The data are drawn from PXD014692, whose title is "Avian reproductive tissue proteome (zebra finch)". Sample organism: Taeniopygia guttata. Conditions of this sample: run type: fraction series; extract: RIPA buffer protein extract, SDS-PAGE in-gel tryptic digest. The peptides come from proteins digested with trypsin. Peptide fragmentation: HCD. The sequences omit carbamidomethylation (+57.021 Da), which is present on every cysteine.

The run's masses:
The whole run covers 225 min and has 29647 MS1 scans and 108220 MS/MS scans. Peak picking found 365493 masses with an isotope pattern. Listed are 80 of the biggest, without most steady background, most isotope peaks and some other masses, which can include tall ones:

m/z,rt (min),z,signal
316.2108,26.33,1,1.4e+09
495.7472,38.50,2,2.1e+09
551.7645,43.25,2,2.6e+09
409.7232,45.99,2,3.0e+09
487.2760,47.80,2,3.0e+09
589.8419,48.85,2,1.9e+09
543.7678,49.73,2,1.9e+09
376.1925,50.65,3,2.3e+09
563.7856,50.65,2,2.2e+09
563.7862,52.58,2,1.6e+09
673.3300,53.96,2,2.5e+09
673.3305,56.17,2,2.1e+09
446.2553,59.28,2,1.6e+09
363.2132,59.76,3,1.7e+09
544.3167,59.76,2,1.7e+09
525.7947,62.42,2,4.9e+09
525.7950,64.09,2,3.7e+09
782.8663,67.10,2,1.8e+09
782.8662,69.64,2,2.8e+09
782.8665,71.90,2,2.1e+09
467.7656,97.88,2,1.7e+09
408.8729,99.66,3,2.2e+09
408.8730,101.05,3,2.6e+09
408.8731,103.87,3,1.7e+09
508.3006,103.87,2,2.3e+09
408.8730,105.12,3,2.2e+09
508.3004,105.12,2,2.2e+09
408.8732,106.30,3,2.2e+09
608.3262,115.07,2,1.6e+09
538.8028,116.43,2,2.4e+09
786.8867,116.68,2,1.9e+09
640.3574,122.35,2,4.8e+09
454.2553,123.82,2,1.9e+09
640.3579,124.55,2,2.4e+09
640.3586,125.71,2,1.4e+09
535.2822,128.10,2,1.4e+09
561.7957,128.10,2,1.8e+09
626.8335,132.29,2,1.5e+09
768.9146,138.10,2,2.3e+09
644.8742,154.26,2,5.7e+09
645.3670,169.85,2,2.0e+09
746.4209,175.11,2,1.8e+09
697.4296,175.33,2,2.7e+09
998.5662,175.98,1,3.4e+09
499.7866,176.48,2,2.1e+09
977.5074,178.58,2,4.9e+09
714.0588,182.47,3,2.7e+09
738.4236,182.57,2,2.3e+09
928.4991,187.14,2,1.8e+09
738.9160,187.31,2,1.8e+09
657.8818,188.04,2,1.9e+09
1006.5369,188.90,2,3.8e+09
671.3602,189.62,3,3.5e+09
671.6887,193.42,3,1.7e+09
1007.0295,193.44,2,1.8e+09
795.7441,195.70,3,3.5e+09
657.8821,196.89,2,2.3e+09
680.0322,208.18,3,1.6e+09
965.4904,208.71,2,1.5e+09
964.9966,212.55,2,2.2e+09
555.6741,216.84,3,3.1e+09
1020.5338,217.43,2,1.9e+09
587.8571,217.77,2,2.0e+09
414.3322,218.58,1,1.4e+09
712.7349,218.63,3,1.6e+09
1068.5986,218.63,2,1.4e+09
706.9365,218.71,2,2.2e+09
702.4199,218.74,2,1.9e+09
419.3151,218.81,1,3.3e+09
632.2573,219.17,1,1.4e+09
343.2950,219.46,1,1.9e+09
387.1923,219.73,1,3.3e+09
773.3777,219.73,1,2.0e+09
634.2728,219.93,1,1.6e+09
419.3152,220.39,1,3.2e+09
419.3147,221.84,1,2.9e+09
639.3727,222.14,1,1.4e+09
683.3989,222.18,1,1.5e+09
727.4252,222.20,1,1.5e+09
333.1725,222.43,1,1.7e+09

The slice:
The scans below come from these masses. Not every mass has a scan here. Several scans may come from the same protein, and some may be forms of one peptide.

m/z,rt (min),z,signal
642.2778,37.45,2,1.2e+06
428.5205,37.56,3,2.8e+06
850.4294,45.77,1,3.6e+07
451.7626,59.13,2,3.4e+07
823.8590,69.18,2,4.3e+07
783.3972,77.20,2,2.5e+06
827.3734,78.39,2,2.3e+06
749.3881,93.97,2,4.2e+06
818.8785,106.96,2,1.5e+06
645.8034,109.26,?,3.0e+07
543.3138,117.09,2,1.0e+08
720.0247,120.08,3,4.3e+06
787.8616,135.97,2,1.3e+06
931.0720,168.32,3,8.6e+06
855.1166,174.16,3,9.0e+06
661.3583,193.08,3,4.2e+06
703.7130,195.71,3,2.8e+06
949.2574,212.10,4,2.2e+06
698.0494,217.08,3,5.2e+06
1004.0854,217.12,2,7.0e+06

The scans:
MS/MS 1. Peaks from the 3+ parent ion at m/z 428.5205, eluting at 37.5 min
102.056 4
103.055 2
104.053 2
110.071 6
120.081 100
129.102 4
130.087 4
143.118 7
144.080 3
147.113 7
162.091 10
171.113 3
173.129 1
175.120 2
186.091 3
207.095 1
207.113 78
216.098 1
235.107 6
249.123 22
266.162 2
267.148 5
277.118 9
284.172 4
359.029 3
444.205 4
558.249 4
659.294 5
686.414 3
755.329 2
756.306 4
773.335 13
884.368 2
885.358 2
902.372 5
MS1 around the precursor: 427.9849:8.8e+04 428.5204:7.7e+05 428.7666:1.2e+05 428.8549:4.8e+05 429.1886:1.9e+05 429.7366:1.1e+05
ID: SFFENTNCHK
Chance of being right: 99%
Fragment ions: 102.056: imm. E, 110.071: imm. H, 120.081: imm. F, 129.102: y1-H2O, 130.087: y1-NH3, 147.113: y1, 207.113: a2, 216.098: NT internal, 235.107: b2, 249.123: FE-CO internal, 266.162: y2-H2O, 267.148: y2-NH3, 277.118: FE internal, 284.172: y2, 444.205: y3, 558.249: y4, 659.294: y5, 755.329: y6-H2O, 756.306: y6-NH3, 773.335: y6, 884.368: y7-H2O, 885.358: y7-NH3, 902.372: y7

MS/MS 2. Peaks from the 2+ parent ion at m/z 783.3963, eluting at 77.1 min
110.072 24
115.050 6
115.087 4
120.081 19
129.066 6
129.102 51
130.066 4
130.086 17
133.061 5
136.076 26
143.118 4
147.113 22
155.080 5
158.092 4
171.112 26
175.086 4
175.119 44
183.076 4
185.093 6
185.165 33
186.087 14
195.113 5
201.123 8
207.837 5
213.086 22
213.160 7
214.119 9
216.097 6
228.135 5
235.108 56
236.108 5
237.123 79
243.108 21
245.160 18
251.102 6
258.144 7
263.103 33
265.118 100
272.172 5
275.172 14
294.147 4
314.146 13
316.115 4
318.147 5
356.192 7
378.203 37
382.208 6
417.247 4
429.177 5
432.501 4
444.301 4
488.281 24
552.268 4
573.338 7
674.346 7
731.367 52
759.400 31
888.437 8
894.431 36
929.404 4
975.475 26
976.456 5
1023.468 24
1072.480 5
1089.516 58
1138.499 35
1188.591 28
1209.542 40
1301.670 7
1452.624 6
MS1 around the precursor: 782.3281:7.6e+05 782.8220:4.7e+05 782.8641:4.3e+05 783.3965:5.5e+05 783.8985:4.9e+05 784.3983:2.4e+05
ID: TYLVNSEGEEVAVR
Chance of being right: 99%
Fragment ions: 136.076: imm. Y, 158.092: y1-NH3, 175.119: y1, 237.123: a2, 265.118: b2, 316.115: EGE internal, 378.203: b3, 573.338: y5, 759.400: y7, 888.437: y8, 975.475: y9, 1089.516: y10, 1188.591: y11, 1301.670: y12
Apparently also in the isolation window: IGGQADEYGADALER (2+), giving 171.112: b2, 228.135: b3, 356.192: b4, 417.247: y3, 488.281: y4, 674.346: y6, 731.367: y7, 894.431: y8, 1023.468: y9, 1138.499: y10, 1209.542: y11

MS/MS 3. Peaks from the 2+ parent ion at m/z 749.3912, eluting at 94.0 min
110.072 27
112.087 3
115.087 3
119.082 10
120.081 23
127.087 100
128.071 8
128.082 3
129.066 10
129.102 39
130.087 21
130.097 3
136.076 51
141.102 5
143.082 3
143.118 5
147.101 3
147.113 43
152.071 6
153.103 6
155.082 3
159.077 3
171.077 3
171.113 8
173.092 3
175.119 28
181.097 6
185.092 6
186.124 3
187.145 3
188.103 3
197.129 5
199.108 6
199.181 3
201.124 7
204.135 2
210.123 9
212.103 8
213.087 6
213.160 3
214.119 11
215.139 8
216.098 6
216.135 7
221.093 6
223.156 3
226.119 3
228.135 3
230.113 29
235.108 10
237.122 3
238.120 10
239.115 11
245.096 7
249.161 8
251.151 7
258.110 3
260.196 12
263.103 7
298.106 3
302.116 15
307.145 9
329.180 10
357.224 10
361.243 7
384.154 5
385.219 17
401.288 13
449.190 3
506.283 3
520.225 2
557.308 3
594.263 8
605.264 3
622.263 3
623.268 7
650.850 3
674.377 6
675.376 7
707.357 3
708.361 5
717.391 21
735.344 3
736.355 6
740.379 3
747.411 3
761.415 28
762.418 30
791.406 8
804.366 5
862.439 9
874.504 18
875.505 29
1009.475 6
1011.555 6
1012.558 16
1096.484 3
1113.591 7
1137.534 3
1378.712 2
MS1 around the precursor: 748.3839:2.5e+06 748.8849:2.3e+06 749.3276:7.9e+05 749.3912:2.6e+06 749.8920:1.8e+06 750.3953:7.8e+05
ID: no confident match

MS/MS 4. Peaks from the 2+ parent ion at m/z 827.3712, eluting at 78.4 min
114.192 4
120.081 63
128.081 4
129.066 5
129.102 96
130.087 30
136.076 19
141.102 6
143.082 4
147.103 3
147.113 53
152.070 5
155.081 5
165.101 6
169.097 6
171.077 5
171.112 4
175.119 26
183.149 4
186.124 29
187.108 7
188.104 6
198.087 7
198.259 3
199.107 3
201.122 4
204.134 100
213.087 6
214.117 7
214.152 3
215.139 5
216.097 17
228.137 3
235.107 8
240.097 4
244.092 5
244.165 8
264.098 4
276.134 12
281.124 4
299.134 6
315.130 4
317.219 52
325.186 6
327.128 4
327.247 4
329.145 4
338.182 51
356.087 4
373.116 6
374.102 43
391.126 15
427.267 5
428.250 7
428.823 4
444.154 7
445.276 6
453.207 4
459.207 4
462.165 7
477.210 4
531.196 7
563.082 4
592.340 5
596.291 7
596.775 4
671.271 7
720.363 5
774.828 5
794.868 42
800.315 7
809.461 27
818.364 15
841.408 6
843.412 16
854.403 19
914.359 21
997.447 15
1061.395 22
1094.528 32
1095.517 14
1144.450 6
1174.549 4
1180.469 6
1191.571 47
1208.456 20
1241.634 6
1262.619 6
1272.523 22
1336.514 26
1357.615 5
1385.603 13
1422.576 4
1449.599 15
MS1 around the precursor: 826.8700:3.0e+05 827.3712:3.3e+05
ID: QDM(ox)APPGGYGPIDYR as its M+1 isotope
Chance of being right: 99%
Fragment ions: 136.076: imm. Y, 175.119: y1, 216.097: a2, 244.092: b2, 327.128: b3-CH4SO, 338.182: y2, 373.116: b3-H2O, 374.102: b3-NH3, 391.126: b3, 444.154: b4-H2O, 453.207: y3, 462.165: b4, 596.291: y11 2+, 720.363: y6, 794.868: precursor-CH4SO 2+, 818.364: precursor-NH3 2+, 1094.528: y10, 1174.549: y11-NH3, 1191.571: y11, 1262.619: y12

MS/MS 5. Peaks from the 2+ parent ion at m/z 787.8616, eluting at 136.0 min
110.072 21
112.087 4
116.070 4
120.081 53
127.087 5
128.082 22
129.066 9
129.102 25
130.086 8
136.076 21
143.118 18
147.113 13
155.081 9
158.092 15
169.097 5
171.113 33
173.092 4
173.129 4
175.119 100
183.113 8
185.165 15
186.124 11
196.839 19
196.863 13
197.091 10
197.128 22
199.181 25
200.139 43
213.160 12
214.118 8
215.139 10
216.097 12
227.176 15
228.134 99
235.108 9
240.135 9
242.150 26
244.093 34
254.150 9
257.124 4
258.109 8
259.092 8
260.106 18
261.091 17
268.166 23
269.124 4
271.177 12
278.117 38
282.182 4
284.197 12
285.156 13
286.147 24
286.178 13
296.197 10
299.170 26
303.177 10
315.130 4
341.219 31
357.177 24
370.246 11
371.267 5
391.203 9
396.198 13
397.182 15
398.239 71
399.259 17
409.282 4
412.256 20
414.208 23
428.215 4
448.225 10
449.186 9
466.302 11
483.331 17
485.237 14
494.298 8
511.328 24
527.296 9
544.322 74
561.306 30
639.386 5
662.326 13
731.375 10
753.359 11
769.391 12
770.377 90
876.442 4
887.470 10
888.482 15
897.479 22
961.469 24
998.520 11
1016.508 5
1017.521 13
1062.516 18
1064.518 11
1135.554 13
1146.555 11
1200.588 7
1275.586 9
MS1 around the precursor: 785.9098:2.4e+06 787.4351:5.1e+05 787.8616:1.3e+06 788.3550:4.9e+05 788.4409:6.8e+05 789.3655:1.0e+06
ID: not identified

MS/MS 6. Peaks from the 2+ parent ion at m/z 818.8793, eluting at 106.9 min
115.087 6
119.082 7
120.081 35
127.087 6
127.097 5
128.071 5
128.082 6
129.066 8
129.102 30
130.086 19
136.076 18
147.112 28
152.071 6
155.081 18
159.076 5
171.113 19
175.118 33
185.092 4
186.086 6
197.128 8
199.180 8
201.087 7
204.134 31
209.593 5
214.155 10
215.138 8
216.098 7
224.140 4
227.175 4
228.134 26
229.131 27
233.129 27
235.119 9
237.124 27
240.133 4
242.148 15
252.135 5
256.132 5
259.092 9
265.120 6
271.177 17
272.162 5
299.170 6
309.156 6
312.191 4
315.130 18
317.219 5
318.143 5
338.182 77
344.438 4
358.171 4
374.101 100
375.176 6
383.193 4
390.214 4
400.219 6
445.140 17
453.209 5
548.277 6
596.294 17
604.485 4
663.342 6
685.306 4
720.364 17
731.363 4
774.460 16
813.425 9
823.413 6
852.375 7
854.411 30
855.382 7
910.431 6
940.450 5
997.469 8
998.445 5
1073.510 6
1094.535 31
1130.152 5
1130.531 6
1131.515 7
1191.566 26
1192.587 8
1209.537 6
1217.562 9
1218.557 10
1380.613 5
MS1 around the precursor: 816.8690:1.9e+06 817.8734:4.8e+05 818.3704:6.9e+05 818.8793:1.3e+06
ID: QDMAPPGGYGPIDYR
Chance of being right: 98%
Fragment ions: 136.076: imm. Y, 175.118: y1, 216.098: a2, 252.135: PPG internal, 309.156: PPGG internal, 318.143: YGP internal, 338.182: y2, 383.193: GPID internal, 453.209: y3, 548.277: y4-H2O, 596.294: y11 2+, 663.342: y5, 720.364: y6, 940.450: y8, 997.469: y9, 1094.535: y10, 1191.566: y11

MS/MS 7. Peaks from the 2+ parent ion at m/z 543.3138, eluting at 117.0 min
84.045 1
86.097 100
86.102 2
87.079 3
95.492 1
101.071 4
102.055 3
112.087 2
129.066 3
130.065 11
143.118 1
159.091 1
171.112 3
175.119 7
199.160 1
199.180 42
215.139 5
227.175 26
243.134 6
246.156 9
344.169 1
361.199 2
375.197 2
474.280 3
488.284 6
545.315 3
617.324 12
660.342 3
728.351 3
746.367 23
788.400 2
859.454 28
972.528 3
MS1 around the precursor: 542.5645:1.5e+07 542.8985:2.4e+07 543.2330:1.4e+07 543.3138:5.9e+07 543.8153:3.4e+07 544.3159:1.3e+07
ID: LLIEELEAR
Chance of being right: 99%
Fragment ions: 84.045: imm. E-H2O, 86.097: imm. L/I, 102.055: imm. E, 112.087: imm. R-NH3, 175.119: y1, 199.180: a2, 215.139: IE-CO internal, 227.175: b2, 243.134: IE internal, 246.156: y2, 375.197: y3, 488.284: y4, 617.324: y5, 728.351: y6-H2O, 746.367: y6, 859.454: y7, 972.528: y8

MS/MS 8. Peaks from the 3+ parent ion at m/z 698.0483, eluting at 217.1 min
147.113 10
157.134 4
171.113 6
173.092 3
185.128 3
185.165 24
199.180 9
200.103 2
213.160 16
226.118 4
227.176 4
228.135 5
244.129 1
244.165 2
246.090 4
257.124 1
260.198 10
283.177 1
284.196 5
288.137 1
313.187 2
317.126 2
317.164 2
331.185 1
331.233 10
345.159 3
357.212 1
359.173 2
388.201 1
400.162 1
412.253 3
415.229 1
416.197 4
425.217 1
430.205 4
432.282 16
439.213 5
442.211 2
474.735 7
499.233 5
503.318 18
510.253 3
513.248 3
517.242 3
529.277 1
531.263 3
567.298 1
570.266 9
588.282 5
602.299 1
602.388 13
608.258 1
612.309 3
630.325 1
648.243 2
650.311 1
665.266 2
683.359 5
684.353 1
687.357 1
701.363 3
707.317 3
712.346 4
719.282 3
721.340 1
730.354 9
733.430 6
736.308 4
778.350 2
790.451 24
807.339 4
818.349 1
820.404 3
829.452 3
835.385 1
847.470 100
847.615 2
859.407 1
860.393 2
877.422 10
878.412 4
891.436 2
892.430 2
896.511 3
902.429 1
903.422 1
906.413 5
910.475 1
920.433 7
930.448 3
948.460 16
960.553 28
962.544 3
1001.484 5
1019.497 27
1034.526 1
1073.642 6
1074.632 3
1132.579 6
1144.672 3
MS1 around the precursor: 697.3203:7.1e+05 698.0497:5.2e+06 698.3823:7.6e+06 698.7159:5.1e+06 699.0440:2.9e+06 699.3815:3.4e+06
ID: VIAQGCTFAALLGGMVATALK
Chance of being right: 99%
Fragment ions: 147.113: y1, 157.134: IA-CO internal, 171.113: LG internal, 173.092: AT internal, 185.128: IA internal, 185.165: a2, 199.180: LL-CO internal, 200.103: AQ internal, 213.160: b2, 226.118: ATA-H2O internal, 227.176: LL internal, 228.135: LGG internal, 244.129: ATA internal, 246.090: GGM internal, 257.124: AQG internal, 260.198: y2, 284.196: b3, 288.137: GMV internal, 313.187: IAQ internal, 331.233: y3, 345.159: GGMV internal, 357.212: ATAL internal, 359.173: LGGM internal, 412.253: b4, 415.229: y9-H2O 2+, 432.282: y4, 503.318: y5, 602.388: y6, 712.346: b7-H2O, 730.354: b7, 733.430: y7, 790.451: y8, 829.452: y9-H2O, 847.470: y9, 859.407: b8-H2O, 860.393: b8-NH3, 877.422: b8, 930.448: b9-H2O, 948.460: b9, 960.553: y10, 1001.484: b10-H2O, 1019.497: b10, 1073.642: y11, 1132.579: b11, 1144.672: y12

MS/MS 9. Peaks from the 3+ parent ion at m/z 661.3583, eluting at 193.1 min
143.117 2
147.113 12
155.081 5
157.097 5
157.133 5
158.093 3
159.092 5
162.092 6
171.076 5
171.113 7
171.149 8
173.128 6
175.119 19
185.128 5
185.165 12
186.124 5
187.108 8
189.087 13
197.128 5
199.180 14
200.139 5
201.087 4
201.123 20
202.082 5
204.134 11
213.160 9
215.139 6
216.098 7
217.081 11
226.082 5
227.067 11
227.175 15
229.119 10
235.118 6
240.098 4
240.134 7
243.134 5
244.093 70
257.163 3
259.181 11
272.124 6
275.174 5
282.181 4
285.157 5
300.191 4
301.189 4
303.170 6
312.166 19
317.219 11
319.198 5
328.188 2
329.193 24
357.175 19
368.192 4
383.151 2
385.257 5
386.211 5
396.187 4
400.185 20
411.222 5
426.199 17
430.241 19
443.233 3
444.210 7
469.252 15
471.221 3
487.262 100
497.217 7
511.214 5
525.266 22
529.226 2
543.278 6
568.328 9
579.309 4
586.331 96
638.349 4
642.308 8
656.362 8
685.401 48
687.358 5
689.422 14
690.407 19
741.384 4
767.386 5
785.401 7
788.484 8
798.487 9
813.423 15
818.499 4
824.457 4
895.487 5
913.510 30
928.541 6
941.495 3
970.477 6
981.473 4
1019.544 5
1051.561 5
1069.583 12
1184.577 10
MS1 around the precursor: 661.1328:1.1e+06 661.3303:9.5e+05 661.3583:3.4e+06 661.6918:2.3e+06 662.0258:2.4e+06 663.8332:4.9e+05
ID: DQLSVLEQGVDIVVGTPGR
Chance of being right: 99%
Fragment ions: 155.081: PG internal, 157.097: GV internal, 158.093: y1-NH3, 173.128: LS-CO internal, 175.119: y1, 185.165: VL-CO internal, 187.108: SV internal, 201.123: LS internal, 213.160: VL internal, 215.139: LE-CO internal, 216.098: a2, 226.082: b2-H2O, 227.067: b2-NH3, 229.119: DI internal, 243.134: LE internal, 244.093: b2, 272.124: GVD internal, 282.181: LSV-H2O internal, 285.157: y6-NH3 2+, 300.191: LSV internal, 312.166: y3-NH3, 328.188: VDI internal, 329.193: y3, 357.175: b3, 400.185: QGVD internal, 426.199: b4-H2O, 430.241: y4, 444.210: b4, 469.252: y5-H2O, 487.262: y5, 525.266: b5-H2O, 543.278: b5, 568.328: y6-H2O, 586.331: y6, 638.349: b6-H2O, 656.362: b6, 685.401: y7, 767.386: b7-H2O, 785.401: b7, 798.487: y8, 913.510: y9, 970.477: b9, 1184.577: b11

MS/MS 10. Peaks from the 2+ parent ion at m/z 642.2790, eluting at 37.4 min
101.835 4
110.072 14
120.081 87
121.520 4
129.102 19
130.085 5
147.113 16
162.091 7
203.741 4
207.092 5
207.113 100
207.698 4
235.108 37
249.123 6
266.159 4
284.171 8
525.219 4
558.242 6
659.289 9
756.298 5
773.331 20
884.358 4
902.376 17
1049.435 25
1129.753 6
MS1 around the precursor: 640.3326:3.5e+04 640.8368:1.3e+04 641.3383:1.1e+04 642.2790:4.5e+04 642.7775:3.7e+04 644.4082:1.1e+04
The same neutral mass as scan 1, in a different charge state and at about the same time. Recurring here: that scan's b2, y1, y2, y4, y5, y6 and y7.
ID: SFFENTNCHK
Chance of being right: 99%
Fragment ions: 110.072: imm. H, 120.081: imm. F, 129.102: y1-H2O, 130.085: y1-NH3, 147.113: y1, 207.113: a2, 235.108: b2, 266.159: y2-H2O, 284.171: y2, 525.219: y8 2+, 558.242: y4, 659.289: y5, 756.298: y6-NH3, 773.331: y6, 884.358: y7-H2O, 902.376: y7, 1049.435: y8

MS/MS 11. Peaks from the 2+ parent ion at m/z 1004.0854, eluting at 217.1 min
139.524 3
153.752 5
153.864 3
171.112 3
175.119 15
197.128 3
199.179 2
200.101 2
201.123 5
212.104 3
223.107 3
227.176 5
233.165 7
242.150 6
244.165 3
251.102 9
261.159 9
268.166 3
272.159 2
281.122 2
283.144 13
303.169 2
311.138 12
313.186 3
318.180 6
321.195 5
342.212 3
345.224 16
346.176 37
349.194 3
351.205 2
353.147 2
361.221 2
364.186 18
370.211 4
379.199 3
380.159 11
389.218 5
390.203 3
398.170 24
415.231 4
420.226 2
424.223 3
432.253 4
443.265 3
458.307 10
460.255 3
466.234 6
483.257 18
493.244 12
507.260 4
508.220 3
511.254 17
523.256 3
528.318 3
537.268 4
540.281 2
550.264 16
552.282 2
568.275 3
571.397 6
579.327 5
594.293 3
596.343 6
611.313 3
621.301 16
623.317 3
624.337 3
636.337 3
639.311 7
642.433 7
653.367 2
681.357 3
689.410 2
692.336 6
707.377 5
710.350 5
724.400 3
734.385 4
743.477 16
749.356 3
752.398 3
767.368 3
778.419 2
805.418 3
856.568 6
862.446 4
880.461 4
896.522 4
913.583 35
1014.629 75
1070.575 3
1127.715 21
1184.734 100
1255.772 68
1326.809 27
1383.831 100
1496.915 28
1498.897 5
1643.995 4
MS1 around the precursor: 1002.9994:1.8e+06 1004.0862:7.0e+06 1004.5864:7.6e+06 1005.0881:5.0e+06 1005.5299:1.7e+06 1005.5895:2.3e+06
ID: LSYFLGAAGITGLTALLGIR
Chance of being right: 99%
Fragment ions: 171.112: LG internal, 175.119: y1, 199.179: LL-CO internal, 200.101: GAA internal, 201.123: b2, 223.107: SY-CO internal, 227.176: LL internal, 233.165: FL-CO internal, 242.150: LGA internal, 251.102: SY internal, 261.159: FL internal, 272.159: GIT internal, 283.144: YF-CO internal, 311.138: YF internal, 313.186: LGAA internal, 318.180: FLG internal, 345.224: y3, 346.176: b3-H2O, 364.186: b3, 380.159: SYF-H2O internal, 389.218: FLGA internal, 398.170: SYF internal, 424.223: YFL internal, 458.307: y4, 483.257: a4, 493.244: b4-H2O, 511.254: b4, 571.397: y5, 596.343: a5, 624.337: b5, 642.433: y6, 653.367: a6, 681.357: b6, 724.400: a7, 734.385: b7-H2O, 743.477: y7, 752.398: b7, 805.418: b8-H2O, 856.568: y8, 862.446: b9-H2O, 880.461: b9, 913.583: y9, 1014.629: y10, 1127.715: y11, 1184.734: y12, 1255.772: y13, 1326.809: y14, 1383.831: y15, 1496.915: y16, 1643.995: y17

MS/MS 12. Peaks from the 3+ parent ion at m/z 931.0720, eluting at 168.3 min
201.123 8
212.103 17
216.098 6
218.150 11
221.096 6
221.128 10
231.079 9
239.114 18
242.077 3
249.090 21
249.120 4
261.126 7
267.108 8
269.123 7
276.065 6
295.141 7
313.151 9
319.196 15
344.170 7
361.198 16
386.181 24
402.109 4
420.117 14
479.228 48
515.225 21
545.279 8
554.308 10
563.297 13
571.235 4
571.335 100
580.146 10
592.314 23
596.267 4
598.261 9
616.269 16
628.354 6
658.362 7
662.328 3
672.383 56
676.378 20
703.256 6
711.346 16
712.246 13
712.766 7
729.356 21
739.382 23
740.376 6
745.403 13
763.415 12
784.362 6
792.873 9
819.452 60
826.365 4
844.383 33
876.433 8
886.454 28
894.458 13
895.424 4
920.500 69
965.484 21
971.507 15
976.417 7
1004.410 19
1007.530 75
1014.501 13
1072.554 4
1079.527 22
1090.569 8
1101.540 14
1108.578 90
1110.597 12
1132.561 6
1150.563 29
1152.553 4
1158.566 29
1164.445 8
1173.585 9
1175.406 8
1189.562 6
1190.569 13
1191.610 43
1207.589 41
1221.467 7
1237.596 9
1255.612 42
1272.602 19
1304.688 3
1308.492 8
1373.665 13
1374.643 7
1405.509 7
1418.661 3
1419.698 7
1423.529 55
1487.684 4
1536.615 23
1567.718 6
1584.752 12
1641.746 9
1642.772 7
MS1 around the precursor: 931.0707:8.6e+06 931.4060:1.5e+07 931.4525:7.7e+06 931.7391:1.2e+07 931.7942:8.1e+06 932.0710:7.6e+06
ID: TFHETLDCCGSDIM(ox)TSTFTPLWR
Chance of being right: 90%
Fragment ions: 221.096: M(ox)T-CO internal, 221.128: a2, 231.079: M(ox)T-H2O internal, 239.114: HE-CO internal, 249.090: M(ox)T internal, 249.120: b2, 261.126: IM(ox) internal, 267.108: HE internal, 276.065: DC internal, 344.170: y2-NH3, 361.198: y2, 386.181: b3, 420.117: CGSD internal, 515.225: b4, 554.308: y4-NH3, 571.335: y4, 598.261: b5-H2O, 616.269: b5, 672.383: y5, 703.256: b12-H2O 2+, 711.346: b6-H2O, 729.356: b6, 819.452: y6, 826.365: b7-H2O, 844.383: b7, 920.500: y7, 976.417: a8, 1004.410: b8, 1007.530: y8, 1090.569: y9-H2O, 1108.578: y9, 1164.445: b9, 1191.610: y10-CH4SO, 1221.467: b10, 1237.596: y10-H2O, 1255.612: y10, 1308.492: b11, 1405.509: b12-H2O, 1423.529: b12, 1536.615: b13

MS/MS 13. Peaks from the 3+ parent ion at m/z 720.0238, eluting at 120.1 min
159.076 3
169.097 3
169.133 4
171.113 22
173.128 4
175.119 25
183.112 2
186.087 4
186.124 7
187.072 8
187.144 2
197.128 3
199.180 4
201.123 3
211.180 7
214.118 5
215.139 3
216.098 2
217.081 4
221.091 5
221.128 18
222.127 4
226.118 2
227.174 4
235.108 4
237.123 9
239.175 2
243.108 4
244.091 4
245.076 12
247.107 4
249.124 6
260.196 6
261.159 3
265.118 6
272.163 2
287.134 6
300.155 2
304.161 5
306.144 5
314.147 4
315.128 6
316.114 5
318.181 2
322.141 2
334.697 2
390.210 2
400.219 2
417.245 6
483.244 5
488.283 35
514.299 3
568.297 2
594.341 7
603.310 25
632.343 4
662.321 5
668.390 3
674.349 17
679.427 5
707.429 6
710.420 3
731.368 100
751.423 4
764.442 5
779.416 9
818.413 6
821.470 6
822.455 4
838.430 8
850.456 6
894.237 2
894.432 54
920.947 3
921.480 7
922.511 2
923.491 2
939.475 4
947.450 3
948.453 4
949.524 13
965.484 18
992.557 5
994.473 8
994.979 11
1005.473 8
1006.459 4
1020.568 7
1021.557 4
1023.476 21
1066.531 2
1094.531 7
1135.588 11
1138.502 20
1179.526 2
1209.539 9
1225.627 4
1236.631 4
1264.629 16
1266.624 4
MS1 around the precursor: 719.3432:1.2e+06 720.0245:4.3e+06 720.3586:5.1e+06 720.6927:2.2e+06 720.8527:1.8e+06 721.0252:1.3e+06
ID: unidentified

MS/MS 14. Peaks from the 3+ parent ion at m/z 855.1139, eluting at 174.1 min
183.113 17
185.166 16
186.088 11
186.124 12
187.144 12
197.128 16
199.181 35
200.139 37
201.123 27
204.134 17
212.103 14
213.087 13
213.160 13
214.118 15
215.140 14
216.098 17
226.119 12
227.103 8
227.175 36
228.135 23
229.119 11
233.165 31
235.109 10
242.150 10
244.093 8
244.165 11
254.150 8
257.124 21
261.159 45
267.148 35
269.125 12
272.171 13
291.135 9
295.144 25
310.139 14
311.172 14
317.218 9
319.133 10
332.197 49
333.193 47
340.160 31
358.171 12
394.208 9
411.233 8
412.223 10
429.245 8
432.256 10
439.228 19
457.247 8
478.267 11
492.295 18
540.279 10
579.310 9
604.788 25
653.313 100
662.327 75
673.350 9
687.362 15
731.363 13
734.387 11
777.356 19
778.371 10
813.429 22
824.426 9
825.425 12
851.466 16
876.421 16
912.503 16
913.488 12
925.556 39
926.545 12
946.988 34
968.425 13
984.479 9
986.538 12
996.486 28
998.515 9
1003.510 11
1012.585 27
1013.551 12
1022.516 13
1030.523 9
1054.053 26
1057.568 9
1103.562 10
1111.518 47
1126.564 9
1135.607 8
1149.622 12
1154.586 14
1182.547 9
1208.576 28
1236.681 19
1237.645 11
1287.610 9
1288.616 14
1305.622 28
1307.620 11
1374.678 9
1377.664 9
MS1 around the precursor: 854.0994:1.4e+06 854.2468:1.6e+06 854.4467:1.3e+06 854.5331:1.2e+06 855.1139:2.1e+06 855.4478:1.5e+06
ID: AGQTVTIWGADAGVSHSPPSVLVWK
Chance of being right: 99%
Fragment ions: 257.124: b3, 333.193: y2, 340.160: b4-H2O, 358.171: b4, 429.245: a5, 432.256: y3, 439.228: b5-H2O, 457.247: b5, 540.279: b6-H2O, 825.425: y16 2+, 925.556: y8, 946.988: y18 2+, 1003.510: y19 2+, 1012.585: y9, 1054.053: y20 2+, 1149.622: y10, 1236.681: y11, 1237.645: y24-H2O 2+

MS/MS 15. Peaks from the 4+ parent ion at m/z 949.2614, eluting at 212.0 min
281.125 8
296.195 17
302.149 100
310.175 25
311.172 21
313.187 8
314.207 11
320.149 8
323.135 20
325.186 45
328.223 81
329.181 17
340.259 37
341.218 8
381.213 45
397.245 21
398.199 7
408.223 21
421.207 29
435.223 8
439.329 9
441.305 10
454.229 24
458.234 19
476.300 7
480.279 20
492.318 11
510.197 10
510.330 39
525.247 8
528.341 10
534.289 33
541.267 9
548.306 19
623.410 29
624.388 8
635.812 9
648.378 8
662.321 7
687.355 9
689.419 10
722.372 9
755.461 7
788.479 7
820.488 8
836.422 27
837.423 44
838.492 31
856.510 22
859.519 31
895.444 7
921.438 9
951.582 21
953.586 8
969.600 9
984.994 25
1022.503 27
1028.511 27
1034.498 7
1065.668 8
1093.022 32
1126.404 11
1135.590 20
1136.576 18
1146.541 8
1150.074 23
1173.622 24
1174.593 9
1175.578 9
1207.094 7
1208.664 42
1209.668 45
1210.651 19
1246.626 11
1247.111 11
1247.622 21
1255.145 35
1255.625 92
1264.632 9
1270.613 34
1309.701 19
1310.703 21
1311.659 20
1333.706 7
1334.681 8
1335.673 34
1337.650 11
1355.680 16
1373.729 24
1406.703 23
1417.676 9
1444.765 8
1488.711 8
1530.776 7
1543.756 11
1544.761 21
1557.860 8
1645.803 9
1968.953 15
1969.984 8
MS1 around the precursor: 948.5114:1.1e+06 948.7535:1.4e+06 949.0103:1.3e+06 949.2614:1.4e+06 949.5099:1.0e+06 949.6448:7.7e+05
ID: unidentified

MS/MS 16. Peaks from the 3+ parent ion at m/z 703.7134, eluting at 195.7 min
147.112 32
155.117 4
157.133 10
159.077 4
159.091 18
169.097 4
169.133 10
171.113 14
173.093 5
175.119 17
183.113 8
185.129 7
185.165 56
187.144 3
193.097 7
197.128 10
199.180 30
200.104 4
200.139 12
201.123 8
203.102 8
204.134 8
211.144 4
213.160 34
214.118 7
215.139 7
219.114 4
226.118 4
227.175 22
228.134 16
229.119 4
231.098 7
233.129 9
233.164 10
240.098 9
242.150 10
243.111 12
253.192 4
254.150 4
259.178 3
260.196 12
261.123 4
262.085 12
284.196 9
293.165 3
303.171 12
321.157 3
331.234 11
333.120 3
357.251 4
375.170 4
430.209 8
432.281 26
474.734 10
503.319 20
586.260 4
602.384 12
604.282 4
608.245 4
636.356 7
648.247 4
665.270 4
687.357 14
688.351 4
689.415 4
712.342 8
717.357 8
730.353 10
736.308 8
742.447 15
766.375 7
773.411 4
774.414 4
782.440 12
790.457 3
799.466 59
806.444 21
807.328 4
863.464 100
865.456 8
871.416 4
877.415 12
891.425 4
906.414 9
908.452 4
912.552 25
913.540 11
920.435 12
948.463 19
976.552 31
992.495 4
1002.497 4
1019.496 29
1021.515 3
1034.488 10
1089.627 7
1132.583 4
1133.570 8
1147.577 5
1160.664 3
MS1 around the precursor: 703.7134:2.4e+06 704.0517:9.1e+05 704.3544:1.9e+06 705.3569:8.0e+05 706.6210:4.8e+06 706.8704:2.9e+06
ID: VIAQGCTFAALLGGM(ox)VATALK as its M+1 isotope
Chance of being right: 99%
Fragment ions: 147.112: y1, 157.133: IA-CO internal, 171.113: LG internal, 173.093: AT internal, 185.129: IA internal, 185.165: a2, 199.180: LL-CO internal, 200.104: AQ internal, 213.160: b2, 219.114: FA internal, 227.175: LL internal, 228.134: LGG internal, 260.196: y2, 262.085: CT internal, 284.196: b3, 331.234: y3, 375.170: LGGM(ox) internal, 432.281: y4, 503.319: y5, 602.384: y6, 712.342: b7-H2O, 730.353: b7, 742.447: y8-CH4SO, 799.466: y9-CH4SO, 806.444: y8, 863.464: y9, 877.415: b8, 912.552: y10-CH4SO, 948.463: b9, 976.552: y10, 1019.496: b10, 1089.627: y11, 1132.583: b11, 1160.664: y12

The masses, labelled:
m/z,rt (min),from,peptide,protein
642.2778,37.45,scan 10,SFFENTNCHK,CD81
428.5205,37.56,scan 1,SFFENTNCHK,CD81
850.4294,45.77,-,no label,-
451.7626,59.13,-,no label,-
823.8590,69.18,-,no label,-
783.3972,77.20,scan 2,TYLVNSEGEEVAVR,LMNB2
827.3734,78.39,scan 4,QDM(ox)APPGGYGPIDYR as its M+1 isotope,NDUFA13
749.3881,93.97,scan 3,no label,-
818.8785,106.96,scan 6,QDMAPPGGYGPIDYR,NDUFA13
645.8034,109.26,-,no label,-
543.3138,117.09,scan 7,LLIEELEAR,NDUFA13
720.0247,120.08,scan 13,no label,-
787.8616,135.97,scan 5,no label,-
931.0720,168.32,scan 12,TFHETLDCCGSDIM(ox)TSTFTPLWR,CD81
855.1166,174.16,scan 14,AGQTVTIWGADAGVSHSPPSVLVWK,LMNB2
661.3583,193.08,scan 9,DQLSVLEQGVDIVVGTPGR,DDX1
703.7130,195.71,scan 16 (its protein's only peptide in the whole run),VIAQGCTFAALLGGM(ox)VATALK as its M+1 isotope,HIGD2A (rests on one peptide)
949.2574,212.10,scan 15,no label,-
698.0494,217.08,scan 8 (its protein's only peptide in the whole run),VIAQGCTFAALLGGMVATALK,HIGD2A (rests on one peptide)
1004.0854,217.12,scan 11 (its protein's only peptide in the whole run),LSYFLGAAGITGLTALLGIR,PTGR2 (rests on one peptide)

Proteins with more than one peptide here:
- Scans 1, 10 and 12: 2 peptides of Tetraspanin (CD81, A0A674GNI5). These scans cover residues 150-172 and 183-192 of its 236 residues.
- Scans 2 and 14: 2 peptides of Lamin-B2 (LMNB2, H0YP57). These scans cover residues 520-544 and 557-570 of its 612 residues.
- Scans 4, 6 and 7: 2 peptides of NADH dehydrogenase [ubiquinone] 1 alpha subcomplex subunit 13 (NDUFA13, A0A674H3Z4). These scans cover residues 8-22 and 60-68 of its 294 residues.